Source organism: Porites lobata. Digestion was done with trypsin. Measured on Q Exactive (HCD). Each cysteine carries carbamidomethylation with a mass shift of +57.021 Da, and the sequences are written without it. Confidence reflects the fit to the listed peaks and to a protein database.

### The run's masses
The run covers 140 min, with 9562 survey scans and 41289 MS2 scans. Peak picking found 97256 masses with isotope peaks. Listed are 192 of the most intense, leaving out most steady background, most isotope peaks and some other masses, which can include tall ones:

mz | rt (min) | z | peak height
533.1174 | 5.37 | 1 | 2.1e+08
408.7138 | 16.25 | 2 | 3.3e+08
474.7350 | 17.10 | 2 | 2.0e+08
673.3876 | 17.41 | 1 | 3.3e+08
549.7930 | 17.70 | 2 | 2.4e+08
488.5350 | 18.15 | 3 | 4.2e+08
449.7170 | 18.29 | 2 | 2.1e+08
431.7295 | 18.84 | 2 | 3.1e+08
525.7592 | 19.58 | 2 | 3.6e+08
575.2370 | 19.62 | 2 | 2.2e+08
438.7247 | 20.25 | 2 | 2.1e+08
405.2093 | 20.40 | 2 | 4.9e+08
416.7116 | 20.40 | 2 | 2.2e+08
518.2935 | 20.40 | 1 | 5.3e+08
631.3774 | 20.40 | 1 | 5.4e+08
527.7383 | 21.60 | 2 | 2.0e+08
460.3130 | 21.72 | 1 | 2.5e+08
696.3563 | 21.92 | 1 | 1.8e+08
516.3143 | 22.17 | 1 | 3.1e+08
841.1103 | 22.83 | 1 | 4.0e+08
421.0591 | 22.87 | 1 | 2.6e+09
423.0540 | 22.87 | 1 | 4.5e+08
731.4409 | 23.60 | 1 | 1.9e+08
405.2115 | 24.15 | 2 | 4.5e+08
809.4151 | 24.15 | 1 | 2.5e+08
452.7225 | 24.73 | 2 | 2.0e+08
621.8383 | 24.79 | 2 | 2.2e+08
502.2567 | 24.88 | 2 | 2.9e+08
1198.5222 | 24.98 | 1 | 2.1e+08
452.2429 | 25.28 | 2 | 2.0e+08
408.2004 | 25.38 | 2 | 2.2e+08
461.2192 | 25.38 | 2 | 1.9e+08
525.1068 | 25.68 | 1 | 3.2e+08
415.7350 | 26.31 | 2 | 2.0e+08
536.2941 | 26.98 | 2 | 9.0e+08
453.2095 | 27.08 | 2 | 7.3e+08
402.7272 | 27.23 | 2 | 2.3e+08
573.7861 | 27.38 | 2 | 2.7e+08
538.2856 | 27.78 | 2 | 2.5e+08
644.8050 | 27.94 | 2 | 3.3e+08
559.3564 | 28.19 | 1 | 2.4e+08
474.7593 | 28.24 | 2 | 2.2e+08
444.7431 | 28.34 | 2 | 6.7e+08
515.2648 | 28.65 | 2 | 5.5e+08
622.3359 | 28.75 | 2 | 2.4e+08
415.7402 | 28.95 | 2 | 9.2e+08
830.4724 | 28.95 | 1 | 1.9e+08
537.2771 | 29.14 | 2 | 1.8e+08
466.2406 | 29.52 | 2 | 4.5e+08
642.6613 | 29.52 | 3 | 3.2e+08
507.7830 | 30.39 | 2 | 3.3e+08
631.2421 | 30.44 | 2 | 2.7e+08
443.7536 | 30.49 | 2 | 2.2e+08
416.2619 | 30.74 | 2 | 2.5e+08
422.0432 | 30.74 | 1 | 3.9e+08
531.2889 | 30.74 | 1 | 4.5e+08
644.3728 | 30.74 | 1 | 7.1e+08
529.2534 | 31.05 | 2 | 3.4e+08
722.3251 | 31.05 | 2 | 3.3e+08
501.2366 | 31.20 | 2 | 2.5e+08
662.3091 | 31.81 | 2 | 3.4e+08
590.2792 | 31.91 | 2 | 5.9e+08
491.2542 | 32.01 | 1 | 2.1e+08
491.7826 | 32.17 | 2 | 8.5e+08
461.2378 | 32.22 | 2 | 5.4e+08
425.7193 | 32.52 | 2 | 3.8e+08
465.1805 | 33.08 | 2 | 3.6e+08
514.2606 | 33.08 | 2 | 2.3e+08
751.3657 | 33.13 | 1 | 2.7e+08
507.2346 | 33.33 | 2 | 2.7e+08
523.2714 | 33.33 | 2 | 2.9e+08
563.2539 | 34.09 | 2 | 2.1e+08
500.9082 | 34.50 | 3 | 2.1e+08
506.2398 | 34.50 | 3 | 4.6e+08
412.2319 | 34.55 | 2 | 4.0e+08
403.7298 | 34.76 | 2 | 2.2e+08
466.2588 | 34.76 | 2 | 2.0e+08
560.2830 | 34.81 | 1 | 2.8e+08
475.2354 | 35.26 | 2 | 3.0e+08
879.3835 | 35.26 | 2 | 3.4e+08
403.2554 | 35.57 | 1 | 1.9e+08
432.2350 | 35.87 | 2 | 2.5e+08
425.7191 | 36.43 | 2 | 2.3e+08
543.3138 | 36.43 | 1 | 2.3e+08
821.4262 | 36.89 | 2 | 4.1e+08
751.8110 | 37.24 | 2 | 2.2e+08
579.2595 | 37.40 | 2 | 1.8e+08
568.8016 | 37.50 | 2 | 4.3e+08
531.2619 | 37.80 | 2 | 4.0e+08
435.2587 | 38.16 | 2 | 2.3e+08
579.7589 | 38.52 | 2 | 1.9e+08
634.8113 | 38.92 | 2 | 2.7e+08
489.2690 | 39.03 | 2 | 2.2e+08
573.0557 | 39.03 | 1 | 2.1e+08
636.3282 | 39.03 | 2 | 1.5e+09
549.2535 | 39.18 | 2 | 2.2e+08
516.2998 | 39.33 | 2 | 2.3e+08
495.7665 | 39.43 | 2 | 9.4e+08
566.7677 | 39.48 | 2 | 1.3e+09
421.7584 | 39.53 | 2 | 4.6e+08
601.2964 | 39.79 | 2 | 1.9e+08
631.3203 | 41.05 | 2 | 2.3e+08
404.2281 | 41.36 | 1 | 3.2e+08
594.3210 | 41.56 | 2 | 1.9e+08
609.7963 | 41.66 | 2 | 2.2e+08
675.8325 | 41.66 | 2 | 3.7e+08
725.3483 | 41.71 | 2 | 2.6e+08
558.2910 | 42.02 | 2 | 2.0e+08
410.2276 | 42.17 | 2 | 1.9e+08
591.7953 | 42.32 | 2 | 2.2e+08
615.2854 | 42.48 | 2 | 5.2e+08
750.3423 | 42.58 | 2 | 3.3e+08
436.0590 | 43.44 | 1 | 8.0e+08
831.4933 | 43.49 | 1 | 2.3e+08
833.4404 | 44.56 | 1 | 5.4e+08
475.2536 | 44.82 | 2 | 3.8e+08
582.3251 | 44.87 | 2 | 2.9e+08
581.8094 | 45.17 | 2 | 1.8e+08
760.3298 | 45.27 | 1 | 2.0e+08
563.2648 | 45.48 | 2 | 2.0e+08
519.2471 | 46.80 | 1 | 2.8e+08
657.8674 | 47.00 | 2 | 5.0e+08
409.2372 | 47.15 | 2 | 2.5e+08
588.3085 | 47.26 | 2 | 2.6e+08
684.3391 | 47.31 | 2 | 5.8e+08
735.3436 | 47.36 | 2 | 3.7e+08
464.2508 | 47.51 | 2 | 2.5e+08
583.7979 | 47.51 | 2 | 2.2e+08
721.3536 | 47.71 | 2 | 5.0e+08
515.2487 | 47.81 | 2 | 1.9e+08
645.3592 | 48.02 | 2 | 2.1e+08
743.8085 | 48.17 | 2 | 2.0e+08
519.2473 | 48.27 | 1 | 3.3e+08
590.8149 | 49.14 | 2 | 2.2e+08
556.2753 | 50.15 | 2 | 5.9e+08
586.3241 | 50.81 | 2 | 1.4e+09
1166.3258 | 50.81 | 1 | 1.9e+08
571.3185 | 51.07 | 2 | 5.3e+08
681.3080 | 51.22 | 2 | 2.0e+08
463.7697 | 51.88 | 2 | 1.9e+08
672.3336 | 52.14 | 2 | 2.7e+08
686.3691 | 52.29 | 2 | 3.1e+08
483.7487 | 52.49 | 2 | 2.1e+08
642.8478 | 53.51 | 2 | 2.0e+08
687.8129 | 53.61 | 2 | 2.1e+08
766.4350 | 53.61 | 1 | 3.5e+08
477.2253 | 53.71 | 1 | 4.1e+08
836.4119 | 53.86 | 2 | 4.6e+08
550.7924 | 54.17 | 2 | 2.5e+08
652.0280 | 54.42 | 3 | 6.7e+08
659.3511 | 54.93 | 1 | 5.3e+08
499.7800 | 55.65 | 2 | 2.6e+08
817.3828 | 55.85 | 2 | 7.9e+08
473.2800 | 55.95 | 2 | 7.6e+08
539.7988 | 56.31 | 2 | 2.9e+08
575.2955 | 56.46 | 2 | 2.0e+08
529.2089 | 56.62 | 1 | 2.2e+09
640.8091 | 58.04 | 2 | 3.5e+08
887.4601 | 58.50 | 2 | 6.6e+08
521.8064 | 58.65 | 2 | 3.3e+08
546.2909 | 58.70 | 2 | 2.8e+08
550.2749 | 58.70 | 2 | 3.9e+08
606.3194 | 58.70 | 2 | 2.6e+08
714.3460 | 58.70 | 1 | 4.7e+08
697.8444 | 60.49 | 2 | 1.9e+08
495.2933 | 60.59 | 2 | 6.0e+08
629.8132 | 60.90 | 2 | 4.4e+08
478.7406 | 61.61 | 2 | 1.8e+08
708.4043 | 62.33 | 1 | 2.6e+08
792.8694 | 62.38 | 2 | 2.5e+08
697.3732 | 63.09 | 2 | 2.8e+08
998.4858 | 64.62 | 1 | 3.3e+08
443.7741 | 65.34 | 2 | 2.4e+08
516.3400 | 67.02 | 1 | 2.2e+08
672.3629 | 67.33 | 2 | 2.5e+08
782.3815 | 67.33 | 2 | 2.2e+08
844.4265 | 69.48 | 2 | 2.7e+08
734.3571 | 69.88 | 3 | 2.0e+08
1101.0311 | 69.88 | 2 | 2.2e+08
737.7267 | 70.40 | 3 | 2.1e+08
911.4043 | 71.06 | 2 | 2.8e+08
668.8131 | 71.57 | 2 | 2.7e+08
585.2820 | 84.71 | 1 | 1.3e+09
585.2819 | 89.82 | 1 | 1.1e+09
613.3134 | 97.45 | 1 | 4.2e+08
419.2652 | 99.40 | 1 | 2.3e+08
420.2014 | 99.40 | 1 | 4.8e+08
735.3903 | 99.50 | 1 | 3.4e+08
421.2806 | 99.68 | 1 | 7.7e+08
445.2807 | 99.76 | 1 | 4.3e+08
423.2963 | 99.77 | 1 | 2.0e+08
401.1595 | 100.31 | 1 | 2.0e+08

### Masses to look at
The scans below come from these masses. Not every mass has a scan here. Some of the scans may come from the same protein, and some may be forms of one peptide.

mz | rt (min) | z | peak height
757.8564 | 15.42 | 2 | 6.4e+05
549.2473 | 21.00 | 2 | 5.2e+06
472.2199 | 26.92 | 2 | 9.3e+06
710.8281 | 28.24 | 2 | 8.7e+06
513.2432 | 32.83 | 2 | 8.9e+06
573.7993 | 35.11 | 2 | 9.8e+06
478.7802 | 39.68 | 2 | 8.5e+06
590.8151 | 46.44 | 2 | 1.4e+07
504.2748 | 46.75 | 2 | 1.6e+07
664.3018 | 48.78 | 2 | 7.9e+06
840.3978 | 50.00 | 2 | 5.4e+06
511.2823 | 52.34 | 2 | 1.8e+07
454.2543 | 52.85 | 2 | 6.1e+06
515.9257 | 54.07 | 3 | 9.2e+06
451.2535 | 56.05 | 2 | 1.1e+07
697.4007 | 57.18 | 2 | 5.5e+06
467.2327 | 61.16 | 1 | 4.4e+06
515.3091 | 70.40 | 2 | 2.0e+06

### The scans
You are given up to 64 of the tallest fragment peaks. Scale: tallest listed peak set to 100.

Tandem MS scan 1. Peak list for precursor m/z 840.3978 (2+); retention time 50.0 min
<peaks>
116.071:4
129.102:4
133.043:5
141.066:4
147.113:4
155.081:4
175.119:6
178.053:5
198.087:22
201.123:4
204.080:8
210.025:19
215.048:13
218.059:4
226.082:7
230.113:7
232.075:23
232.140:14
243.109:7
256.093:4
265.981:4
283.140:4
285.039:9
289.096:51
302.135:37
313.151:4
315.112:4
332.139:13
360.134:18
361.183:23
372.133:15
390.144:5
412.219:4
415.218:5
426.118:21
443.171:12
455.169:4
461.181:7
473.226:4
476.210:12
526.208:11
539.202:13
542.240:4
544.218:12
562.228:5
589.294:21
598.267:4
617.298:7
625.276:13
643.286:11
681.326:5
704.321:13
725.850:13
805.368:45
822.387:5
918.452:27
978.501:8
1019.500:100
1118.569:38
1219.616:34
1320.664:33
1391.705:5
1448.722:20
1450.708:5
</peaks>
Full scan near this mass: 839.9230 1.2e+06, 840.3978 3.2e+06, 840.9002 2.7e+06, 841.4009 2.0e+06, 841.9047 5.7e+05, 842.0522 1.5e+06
Annotated peaks: 175.119 is y1, 232.140 is y2, 361.183 is y3, 476.210 is y4, 589.294 is y5, 704.321 is y6, 805.368 is y7, 918.452 is y8, 1019.500 is y9, 1118.569 is y10, 1219.616 is y11, 1320.664 is y12, 1391.705 is y13, 1448.722 is y14, 232.075 is b2, 289.096 is b3, 360.134 is b4, 461.181 is b5, 562.228 is b6, 443.171 is b5-H2O, 544.218 is b6-H2O, 643.286 is b7-H2O, 204.080 is a2, 332.139 is a4, 201.123 is internal TV, 218.059 is internal CG, 230.113 is internal GAT, 390.144 is internal CGAT, 133.043 is Imm-C(cam)
Ranking:
1. ACGATTVTITDIDEGR, very high

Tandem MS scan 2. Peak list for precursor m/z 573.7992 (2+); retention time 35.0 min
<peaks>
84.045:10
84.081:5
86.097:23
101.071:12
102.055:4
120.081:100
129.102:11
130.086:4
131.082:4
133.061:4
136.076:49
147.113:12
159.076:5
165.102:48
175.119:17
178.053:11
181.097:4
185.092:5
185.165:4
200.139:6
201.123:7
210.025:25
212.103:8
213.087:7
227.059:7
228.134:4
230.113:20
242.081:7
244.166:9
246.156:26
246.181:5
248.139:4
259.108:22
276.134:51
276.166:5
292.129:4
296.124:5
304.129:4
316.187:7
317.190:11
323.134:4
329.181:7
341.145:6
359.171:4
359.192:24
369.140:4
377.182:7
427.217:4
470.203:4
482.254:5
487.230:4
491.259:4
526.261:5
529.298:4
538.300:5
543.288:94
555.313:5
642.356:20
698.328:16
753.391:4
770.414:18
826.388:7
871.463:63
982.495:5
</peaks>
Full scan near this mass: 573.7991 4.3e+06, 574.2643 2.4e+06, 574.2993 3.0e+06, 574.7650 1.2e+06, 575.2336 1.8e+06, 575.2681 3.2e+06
Annotated peaks: 175.119 is y1, 246.156 is y2, 543.288 is y5, 642.356 is y6, 770.414 is y7, 871.463 is y8, 276.134 is b2, 377.182 is b3, 526.261 is y5-NH3, 753.391 is y7-NH3, 982.495 is y9-NH3, 491.259 is y9-H2O++, 259.108 is b2-NH3, 359.171 is b3-H2O, 487.230 is b4-H2O, 248.139 is a2, 200.139 is internal QV-CO, 212.103 is internal QT-H2O, 228.134 is internal QV, 230.113 is internal QT, 329.181 is internal TQV, 84.045 is Imm-E-H2O, 101.071 is Imm-Q, 102.055 is Imm-E, 120.081 is Imm-F
Ranking:
1. FQTQVPAEAR, very high

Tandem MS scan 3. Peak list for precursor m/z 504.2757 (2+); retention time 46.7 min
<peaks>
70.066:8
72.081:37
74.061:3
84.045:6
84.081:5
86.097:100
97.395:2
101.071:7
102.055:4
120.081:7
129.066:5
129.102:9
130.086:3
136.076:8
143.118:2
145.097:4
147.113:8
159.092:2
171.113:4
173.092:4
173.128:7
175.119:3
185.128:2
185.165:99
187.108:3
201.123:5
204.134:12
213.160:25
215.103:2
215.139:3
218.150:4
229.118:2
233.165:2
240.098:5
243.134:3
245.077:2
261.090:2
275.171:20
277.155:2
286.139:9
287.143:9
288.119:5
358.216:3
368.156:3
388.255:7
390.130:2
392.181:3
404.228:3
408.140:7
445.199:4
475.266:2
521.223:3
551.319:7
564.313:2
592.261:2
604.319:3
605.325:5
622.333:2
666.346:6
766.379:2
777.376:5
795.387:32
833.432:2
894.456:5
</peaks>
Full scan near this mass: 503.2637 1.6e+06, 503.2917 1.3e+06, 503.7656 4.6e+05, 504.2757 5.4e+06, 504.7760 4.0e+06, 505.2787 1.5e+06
Annotated peaks: 147.113 is y1, 204.134 is y2, 275.171 is y3, 388.255 is y4, 551.319 is y5, 666.346 is y6, 795.387 is y7, 894.456 is y8, 213.160 is b2, 129.102 is y1-H2O, 130.086 is y1-NH3, 187.108 is y2-NH3, 777.376 is y7-H2O, 185.165 is a2, 101.071 is internal AG-CO, 129.066 is internal AG, 185.128 is internal LA, 201.123 is internal VE-CO, 229.118 is internal VE, 245.077 is internal ED, 277.155 is internal YL, 390.130 is internal EDY-H2O, 392.181 is internal DYL, 408.140 is internal EDY, 521.223 is internal EDYL, 72.081 is Imm-V, 84.045 is Imm-E-H2O, 84.081 is Imm-K-NH3, 86.097 is Imm-L/I, 102.055 is Imm-E, 136.076 is Imm-Y
Ranking:
1. LVEDYLAGK, very high

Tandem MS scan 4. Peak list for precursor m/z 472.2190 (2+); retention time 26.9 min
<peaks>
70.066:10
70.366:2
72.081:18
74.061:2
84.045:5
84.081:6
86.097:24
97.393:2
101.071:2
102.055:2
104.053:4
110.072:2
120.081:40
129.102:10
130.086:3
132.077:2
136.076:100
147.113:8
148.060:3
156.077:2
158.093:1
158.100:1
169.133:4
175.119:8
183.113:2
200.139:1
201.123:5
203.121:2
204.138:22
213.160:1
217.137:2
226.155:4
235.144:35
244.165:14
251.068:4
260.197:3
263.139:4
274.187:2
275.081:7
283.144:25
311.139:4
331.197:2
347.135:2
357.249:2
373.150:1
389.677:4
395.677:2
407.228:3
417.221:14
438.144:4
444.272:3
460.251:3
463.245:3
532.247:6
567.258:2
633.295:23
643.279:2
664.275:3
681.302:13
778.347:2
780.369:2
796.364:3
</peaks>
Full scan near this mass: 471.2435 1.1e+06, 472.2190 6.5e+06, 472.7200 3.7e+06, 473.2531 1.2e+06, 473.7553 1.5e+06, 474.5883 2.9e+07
Annotated peaks: 147.113 is y1, 244.165 is y2, 407.228 is y3, 567.258 is y4, 681.302 is y5, 780.369 is y6, 263.139 is b2, 129.102 is y1-H2O, 130.086 is y1-NH3, 226.155 is y2-H2O, 664.275 is y5-NH3, 235.144 is a2, 275.081 is internal NC, 438.144 is internal NCY, 70.066 is Imm-P, 72.081 is Imm-V, 84.081 is Imm-K-NH3, 136.076 is Imm-Y
Ranking:
1. YVNCYPK, very high

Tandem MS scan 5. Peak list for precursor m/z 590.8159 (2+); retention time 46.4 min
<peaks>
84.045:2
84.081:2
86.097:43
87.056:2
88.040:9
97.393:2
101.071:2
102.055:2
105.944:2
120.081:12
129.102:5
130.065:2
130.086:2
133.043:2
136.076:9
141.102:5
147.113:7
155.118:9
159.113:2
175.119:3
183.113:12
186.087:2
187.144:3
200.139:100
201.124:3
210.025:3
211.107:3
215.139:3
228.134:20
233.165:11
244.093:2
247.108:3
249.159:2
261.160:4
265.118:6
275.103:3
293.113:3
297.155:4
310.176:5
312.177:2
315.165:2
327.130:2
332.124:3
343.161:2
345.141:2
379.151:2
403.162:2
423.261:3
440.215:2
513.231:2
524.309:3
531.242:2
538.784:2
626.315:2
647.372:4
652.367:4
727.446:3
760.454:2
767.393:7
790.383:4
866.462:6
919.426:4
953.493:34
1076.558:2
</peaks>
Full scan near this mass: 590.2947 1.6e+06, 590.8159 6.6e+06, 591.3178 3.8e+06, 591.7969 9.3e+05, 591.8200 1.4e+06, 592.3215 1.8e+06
Annotated peaks: 147.113 is y1, 310.176 is y2, 423.261 is y3, 524.309 is y4, 652.367 is y5, 767.393 is y6, 866.462 is y7, 953.493 is y8, 228.134 is b2, 315.165 is b3, 129.102 is y1-H2O, 130.086 is y1-NH3, 211.107 is b2-NH3, 297.155 is b3-H2O, 87.056 is a1, 200.139 is a2, 183.113 is internal IS-H2O, 187.144 is internal TL-CO, 201.124 is internal IS, 215.139 is internal TL, 244.093 is internal DQ, 327.130 is internal DQT-H2O, 343.161 is internal VDQ, 345.141 is internal DQT, 84.045 is Imm-Q-NH3, 84.081 is Imm-K-NH3, 86.097 is Imm-L/I, 88.040 is Imm-D, 101.071 is Imm-Q, 136.076 is Imm-Y
Ranking:
1. NISVDQTLYK, very high

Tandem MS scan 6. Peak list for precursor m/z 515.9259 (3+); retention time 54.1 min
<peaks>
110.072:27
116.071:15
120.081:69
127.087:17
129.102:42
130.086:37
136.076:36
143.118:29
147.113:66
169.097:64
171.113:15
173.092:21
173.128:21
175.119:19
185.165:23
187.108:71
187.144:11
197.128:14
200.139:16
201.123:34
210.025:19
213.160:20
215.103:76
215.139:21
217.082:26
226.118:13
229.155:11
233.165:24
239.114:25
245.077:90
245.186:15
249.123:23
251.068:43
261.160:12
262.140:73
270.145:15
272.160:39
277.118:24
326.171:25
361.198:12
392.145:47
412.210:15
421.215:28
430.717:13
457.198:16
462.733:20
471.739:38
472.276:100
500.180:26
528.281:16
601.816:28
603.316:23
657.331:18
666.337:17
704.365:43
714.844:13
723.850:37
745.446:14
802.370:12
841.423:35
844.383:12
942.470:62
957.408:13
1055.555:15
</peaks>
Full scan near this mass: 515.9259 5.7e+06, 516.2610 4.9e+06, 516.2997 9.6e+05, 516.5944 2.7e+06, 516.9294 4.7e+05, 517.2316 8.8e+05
Annotated peaks: 147.113 is y1, 262.140 is y2, 472.276 is y4, 603.316 is y5, 704.365 is y6, 841.423 is y7, 421.215 is y7++, 942.470 is y8, 471.739 is y8++, 1055.555 is y9, 528.281 is y9++, 601.816 is y10++, 666.337 is y11++, 723.850 is y12++, 215.103 is b2, 129.102 is y1-H2O, 130.086 is y1-NH3, 412.210 is y7-H2O++, 462.733 is y8-H2O++, 657.331 is y11-H2O++, 714.844 is y12-H2O++, 187.108 is a2, 187.144 is internal IT-CO, 197.128 is internal IT-H2O, 215.139 is internal IT, 217.082 is internal DE-CO, 233.165 is internal FI-CO, 239.114 is internal TH, 245.077 is internal DE, 249.123 is internal EF-CO, 261.160 is internal FI, 277.118 is internal EF, 326.171 is internal PLD, 392.145 is internal DEF, 110.072 is Imm-H, 120.081 is Imm-F
Ranking:
1. VDEFITHTMPLDK, very high

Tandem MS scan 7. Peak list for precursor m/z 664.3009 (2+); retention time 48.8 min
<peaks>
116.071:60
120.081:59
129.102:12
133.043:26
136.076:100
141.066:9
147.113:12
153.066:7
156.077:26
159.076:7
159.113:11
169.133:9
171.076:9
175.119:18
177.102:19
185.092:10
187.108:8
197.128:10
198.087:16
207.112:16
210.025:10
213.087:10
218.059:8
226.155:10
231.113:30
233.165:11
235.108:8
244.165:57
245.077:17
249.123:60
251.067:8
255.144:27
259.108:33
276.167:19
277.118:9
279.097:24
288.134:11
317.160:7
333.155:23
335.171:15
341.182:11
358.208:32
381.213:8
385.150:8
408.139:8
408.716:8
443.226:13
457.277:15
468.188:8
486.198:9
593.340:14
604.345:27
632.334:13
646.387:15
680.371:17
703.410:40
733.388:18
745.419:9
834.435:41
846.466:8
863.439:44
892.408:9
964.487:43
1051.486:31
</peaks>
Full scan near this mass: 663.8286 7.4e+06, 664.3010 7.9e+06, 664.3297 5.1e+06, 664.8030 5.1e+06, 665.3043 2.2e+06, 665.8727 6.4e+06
Annotated peaks: 147.113 is y1, 244.165 is y2, 358.208 is y3, 457.277 is y4, 604.345 is y5, 733.388 is y6, 834.435 is y7, 1051.486 is y9, 277.118 is b2, 129.102 is y1-H2O, 226.155 is y2-H2O, 341.182 is y3-NH3, 408.716 is y7-H2O++, 259.108 is b2-H2O, 249.123 is a2, 120.081 is Imm-F, 133.043 is Imm-C(cam)
Ranking:
1. EFGCTEFVNPK, very high
Likely interfering peptide: GTGFTCGGSLITR (2+), giving 159.076 is b2, 175.119 is y1, 276.167 is y2, 646.387 is y6, 703.410 is y7, 863.439 is y8, 964.487 is y9

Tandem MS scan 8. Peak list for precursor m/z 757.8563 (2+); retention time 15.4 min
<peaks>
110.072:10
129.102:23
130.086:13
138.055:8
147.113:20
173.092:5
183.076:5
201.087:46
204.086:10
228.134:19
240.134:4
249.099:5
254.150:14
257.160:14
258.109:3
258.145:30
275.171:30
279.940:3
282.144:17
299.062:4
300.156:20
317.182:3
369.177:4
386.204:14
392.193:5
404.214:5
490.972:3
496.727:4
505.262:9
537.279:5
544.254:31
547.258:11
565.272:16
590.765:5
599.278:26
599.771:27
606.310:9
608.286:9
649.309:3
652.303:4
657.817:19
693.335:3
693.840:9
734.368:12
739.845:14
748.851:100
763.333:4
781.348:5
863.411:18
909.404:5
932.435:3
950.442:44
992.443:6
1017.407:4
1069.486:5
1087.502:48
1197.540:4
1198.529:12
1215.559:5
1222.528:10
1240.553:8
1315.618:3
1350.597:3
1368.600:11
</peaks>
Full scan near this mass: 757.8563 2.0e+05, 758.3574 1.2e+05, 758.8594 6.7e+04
Annotated peaks: no assignments
Ranking: no peptide assigned

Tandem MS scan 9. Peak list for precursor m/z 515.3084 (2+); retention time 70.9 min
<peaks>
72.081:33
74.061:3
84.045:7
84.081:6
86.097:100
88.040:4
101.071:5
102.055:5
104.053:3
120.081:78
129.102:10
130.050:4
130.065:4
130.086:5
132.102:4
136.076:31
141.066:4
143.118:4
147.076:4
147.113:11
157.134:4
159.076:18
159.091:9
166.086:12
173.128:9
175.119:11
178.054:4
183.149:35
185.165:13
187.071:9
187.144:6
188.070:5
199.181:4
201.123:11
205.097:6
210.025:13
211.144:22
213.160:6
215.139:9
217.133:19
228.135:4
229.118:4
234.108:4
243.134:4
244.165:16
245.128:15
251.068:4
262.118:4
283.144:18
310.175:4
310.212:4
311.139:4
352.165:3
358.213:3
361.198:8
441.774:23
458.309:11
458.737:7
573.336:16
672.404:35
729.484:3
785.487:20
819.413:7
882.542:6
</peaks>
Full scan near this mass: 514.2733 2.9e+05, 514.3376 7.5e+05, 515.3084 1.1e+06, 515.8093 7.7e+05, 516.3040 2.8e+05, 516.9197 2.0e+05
Annotated peaks: 175.119 is y1, 458.309 is y4, 573.336 is y5, 672.404 is y6, 785.487 is y7, 882.542 is y8, 441.774 is y8++, 245.128 is b2, 358.213 is b3, 217.133 is a2, 159.076 is internal DA-CO, 183.149 is internal PI-CO, 185.165 is internal IV-CO, 187.071 is internal DA, 211.144 is internal PI, 213.160 is internal IV, 310.212 is internal PIV, 72.081 is Imm-V, 86.097 is Imm-L/I, 88.040 is Imm-D, 120.081 is Imm-F
Ranking:
1. FPIVDALVR, very high

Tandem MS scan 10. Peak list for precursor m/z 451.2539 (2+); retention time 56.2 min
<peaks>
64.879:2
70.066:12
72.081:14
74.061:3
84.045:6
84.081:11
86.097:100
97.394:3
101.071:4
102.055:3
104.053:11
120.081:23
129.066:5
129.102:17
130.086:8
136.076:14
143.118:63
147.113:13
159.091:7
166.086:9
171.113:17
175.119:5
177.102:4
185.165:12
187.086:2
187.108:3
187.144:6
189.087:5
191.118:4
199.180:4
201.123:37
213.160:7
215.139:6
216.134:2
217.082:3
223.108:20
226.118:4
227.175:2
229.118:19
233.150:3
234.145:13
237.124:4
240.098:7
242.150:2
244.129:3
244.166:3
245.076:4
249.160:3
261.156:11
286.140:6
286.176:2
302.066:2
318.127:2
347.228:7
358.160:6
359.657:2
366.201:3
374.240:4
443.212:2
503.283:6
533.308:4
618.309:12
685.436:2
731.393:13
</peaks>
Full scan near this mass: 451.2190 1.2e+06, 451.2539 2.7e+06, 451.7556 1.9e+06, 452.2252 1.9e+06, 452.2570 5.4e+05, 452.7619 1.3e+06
Annotated peaks: 147.113 is y1, 261.156 is y2, 374.240 is y3, 503.283 is y4, 618.309 is y5, 731.393 is y6, 366.201 is y6++, 171.113 is b2, 129.102 is y1-H2O, 130.086 is y1-NH3, 244.129 is y2-NH3, 143.118 is a2, 199.180 is internal LL-CO, 201.123 is internal LD-CO, 217.082 is internal DE-CO, 227.175 is internal LL, 229.118 is internal LD, 245.076 is internal DE, 358.160 is internal LDE, 84.045 is Imm-E-H2O, 84.081 is Imm-K-NH3, 86.097 is Imm-L/I, 102.055 is Imm-E
Ranking:
1. GLLDELNK, high

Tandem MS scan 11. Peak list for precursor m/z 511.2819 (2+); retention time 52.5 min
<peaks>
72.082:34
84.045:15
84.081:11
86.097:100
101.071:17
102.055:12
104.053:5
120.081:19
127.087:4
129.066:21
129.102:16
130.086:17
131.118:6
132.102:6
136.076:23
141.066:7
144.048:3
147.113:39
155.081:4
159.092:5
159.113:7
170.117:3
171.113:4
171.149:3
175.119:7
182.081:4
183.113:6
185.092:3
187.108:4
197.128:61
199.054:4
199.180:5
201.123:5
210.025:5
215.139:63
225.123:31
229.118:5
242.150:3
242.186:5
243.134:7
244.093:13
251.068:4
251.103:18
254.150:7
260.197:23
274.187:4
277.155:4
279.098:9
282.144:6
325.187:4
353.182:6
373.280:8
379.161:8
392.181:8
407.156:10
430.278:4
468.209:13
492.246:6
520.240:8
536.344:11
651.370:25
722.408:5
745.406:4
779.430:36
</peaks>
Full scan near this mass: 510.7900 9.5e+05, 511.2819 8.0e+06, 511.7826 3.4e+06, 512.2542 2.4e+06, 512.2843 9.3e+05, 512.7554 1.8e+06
Annotated peaks: 147.113 is y1, 260.197 is y2, 373.280 is y3, 536.344 is y4, 651.370 is y5, 722.408 is y6, 779.430 is y7, 243.134 is b2, 129.102 is y1-H2O, 130.086 is y1-NH3, 242.186 is y2-H2O, 225.123 is b2-H2O, 282.144 is b3-H2O, 353.182 is b4-H2O, 468.209 is b5-H2O, 102.055 is a1, 215.139 is a2, 101.071 is internal GA-CO, 129.066 is internal GA, 171.113 is internal LG, 242.150 is internal LGA, 244.093 is internal GAD, 251.103 is internal DY-CO, 277.155 is internal YI, 279.098 is internal DY, 392.181 is internal DYI, 407.156 is internal GADY, 84.045 is Imm-E-H2O, 84.081 is Imm-K-NH3, 86.097 is Imm-L/I, 136.076 is Imm-Y
Ranking:
1. ELGADYIIK, very high

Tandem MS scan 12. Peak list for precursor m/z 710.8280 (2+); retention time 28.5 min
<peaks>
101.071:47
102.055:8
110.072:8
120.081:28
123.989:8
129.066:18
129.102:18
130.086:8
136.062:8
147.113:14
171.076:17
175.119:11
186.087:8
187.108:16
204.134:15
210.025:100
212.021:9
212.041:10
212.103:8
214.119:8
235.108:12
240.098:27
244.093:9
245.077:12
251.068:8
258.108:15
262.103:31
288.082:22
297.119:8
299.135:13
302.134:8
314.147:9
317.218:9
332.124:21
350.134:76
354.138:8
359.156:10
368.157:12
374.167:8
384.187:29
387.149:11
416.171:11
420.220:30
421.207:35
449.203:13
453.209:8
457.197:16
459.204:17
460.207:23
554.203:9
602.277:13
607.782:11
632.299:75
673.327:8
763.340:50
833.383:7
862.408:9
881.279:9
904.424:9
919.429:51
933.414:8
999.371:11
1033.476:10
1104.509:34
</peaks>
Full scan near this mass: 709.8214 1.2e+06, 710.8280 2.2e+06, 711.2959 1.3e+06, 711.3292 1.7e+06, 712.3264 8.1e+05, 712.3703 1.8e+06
Annotated peaks: 175.119 is y1, 420.220 is y4, 632.299 is y6, 763.340 is y7, 862.408 is y8, 919.429 is y9, 1104.509 is y11, 374.167 is b4, 607.782 is y12-H2O++, 171.076 is b2-H2O, 299.135 is b3-H2O, 314.147 is internal QGQ, 101.071 is Imm-Q
Ranking:
1. STQGQGVMPDGTSR, very high

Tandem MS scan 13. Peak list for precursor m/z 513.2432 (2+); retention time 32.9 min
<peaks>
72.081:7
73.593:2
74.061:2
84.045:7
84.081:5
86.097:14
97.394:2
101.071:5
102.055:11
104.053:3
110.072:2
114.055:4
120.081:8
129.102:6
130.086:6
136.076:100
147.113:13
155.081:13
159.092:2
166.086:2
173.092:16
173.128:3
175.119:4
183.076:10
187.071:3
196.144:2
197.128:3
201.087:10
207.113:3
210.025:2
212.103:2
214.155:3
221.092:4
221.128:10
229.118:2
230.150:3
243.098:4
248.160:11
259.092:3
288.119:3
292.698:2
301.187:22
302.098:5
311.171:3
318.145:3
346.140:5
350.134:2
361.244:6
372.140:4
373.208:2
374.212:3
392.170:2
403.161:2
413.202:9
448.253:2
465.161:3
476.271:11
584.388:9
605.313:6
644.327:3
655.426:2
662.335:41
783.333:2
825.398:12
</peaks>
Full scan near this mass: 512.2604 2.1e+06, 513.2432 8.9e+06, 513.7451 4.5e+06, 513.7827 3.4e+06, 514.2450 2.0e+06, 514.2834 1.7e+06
Annotated peaks: 147.113 is y1, 248.160 is y2, 361.244 is y3, 476.271 is y4, 605.313 is y5, 662.335 is y6, 825.398 is y7, 413.202 is y7++, 201.087 is b2, 129.102 is y1-H2O, 130.086 is y1-NH3, 230.150 is y2-H2O, 644.327 is y6-H2O, 183.076 is b2-H2O, 346.140 is b3-H2O, 403.161 is b4-H2O, 102.055 is a1, 173.092 is a2, 187.071 is internal GE, 221.092 is internal YG, 229.118 is internal DL, 302.098 is internal GED, 350.134 is internal YGE, 465.161 is internal YGED, 74.061 is Imm-T, 84.045 is Imm-E-H2O, 84.081 is Imm-K-NH3, 86.097 is Imm-L/I, 136.076 is Imm-Y
Ranking:
1. EAYGEDLTK, very high

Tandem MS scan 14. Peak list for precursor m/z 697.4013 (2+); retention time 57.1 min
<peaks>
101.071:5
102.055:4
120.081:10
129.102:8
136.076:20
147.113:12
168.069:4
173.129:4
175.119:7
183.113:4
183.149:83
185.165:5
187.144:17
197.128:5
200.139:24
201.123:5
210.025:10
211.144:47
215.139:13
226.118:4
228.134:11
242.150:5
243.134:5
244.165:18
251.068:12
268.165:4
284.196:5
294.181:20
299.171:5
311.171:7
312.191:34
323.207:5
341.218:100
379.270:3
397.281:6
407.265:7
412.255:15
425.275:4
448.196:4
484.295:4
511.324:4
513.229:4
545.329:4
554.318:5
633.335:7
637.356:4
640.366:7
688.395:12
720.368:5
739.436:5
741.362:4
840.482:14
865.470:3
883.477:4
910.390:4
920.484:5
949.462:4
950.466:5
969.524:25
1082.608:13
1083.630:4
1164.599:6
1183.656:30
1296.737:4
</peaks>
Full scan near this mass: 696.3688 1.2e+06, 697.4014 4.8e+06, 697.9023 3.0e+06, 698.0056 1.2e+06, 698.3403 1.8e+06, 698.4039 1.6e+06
Annotated peaks: 147.113 is y1, 244.165 is y2, 341.218 is y3, 412.255 is y4, 511.324 is y5, 640.366 is y6, 739.436 is y7, 840.482 is y8, 969.524 is y9, 1082.608 is y10, 1183.656 is y11, 1296.737 is y12, 211.144 is b2, 312.191 is b3, 425.275 is b4, 554.318 is b5, 883.477 is b8, 129.102 is y1-H2O, 323.207 is y3-H2O, 294.181 is b3-H2O, 407.265 is b4-H2O, 637.356 is b6-H2O, 865.470 is b8-H2O, 183.149 is a2, 284.196 is a3, 397.281 is a4, 688.395 is parent-H2O++, 173.129 is internal TV-CO, 183.113 is internal TV-H2O, 187.144 is internal LT-CO, 197.128 is internal LT-H2O, 201.123 is internal TV, 215.139 is internal LT, 243.134 is internal IE, 268.165 is internal VAP, 102.055 is Imm-E
Ranking:
1. PLTIETVEVAPPK, very high

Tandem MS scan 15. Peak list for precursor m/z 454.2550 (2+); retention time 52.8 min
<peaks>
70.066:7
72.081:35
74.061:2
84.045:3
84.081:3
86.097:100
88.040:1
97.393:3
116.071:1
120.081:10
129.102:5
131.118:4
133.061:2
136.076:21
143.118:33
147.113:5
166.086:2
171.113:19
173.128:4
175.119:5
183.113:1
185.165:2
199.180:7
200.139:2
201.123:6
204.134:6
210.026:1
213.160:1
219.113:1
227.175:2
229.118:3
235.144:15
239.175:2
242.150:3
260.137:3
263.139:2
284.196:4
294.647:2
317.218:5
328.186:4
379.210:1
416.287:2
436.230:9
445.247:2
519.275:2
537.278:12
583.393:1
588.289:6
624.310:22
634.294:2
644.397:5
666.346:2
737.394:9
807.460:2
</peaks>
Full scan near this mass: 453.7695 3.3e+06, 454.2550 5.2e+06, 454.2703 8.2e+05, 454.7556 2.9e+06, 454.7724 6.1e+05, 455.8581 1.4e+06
Annotated peaks: 175.119 is y1, 379.210 is y3, 436.230 is y4, 537.278 is y5, 624.310 is y6, 737.394 is y7, 171.113 is b2, 284.196 is b3, 260.137 is y5-H2O++, 143.118 is a2, 445.247 is parent-H2O++, 173.128 is internal LS-CO, 183.113 is internal LS-H2O, 199.180 is internal LL-CO, 201.123 is internal LS, 227.175 is internal LL, 74.061 is Imm-T, 86.097 is Imm-L/I, 120.081 is Imm-F
Ranking:
1. GLLSTGFGR, very high
Likely interfering peptide: VYDLVLGK (2+), giving 147.113 is y1, 204.134 is y2, 263.139 is b2, 317.218 is y3, 416.287 is y4, 644.397 is y6, 807.460 is y7

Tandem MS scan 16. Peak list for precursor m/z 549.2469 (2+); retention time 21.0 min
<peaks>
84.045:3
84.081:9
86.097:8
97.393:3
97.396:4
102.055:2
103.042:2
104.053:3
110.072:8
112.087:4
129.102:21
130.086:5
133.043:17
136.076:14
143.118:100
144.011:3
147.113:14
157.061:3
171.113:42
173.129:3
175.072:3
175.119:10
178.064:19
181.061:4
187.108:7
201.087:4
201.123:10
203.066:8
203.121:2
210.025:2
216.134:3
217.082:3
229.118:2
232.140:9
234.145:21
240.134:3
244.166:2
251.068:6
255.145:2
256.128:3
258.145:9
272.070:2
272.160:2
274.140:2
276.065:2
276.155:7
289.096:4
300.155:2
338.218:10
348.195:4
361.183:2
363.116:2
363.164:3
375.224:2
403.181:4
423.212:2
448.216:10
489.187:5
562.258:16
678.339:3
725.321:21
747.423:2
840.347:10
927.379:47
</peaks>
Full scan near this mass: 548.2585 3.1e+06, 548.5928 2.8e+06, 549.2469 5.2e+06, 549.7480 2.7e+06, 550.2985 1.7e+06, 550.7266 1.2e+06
Annotated peaks: 175.119 is y1, 232.140 is y2, 361.183 is y3, 448.216 is y4, 562.258 is y5, 725.321 is y6, 363.164 is y6++, 840.347 is y7, 927.379 is y8, 171.113 is b2, 258.145 is b3, 240.134 is b3-H2O, 143.118 is a2, 175.072 is internal SD-CO, 187.108 is internal VS, 203.066 is internal SD, 217.082 is internal SE, 84.045 is Imm-E-H2O, 102.055 is Imm-E, 112.087 is Imm-R-NH3, 136.076 is Imm-Y
Ranking:
1. AVSDYNSEGR, very high

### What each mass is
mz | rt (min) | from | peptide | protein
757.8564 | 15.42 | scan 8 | unlabelled | -
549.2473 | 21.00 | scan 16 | AVSDYNSEGR | FAD-binding PCMH-type domain-containing protein (A0ABN8PWR9)
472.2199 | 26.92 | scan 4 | YVNCYPK | Sorbitol dehydrogenase (A0ABN8MTC6)
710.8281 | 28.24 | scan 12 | STQGQGVMPDGTSR | S-(hydroxymethyl)glutathione dehydrogenase (A0ABN8NYL9)
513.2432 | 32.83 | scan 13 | EAYGEDLTK | FAD-binding PCMH-type domain-containing protein (A0ABN8PWR9)
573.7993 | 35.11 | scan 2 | FQTQVPAEAR | FAD-binding PCMH-type domain-containing protein (A0ABN8PWR9)
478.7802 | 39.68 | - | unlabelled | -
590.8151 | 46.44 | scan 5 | NISVDQTLYK | FAD-binding PCMH-type domain-containing protein (A0ABN8PWR9)
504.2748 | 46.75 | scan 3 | LVEDYLAGK | S-(hydroxymethyl)glutathione dehydrogenase (A0ABN8NYL9)
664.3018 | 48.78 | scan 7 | EFGCTEFVNPK | S-(hydroxymethyl)glutathione dehydrogenase (A0ABN8NYL9)
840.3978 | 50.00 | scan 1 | ACGATTVTITDIDEGR | Sorbitol dehydrogenase (A0ABN8MTC6)
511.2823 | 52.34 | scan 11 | ELGADYIIK | Sorbitol dehydrogenase (A0ABN8MTC6)
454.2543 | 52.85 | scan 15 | GLLSTGFGR | FAD-binding PCMH-type domain-containing protein (A0ABN8PWR9)
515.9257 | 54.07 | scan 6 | VDEFITHTMPLDK | S-(hydroxymethyl)glutathione dehydrogenase (A0ABN8NYL9)
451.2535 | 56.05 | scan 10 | GLLDELNK | FAD-binding PCMH-type domain-containing protein (A0ABN8PWR9)
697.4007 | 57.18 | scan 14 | PLTIETVEVAPPK | S-(hydroxymethyl)glutathione dehydrogenase (A0ABN8NYL9)
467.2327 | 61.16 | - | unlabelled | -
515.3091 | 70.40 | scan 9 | FPIVDALVR | Sorbitol dehydrogenase (A0ABN8MTC6)

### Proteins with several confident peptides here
- Scans 1, 4, 9 and 11: 4 peptides of Sorbitol dehydrogenase (PLOB_00000048, A0ABN8MTC6). These scans cover residues 190-205, 211-219, 278-286 and 296-302 of its 355 residues.
- Scans 2, 5, 10, 13, 15 and 16: 6 peptides of FAD-binding PCMH-type domain-containing protein (PLOB_00049257, A0ABN8PWR9). These scans cover residues 57-66, 330-338, 516-534, 627-634 and 641-650 of its 654 residues.
- Scans 3, 6, 7, 12 and 14: 5 peptides of S-(hydroxymethyl)glutathione dehydrogenase (PLOB_00029946, A0ABN8NYL9). These scans cover residues 16-28, 113-126, 231-241, 328-336 and 339-351 of its 373 residues.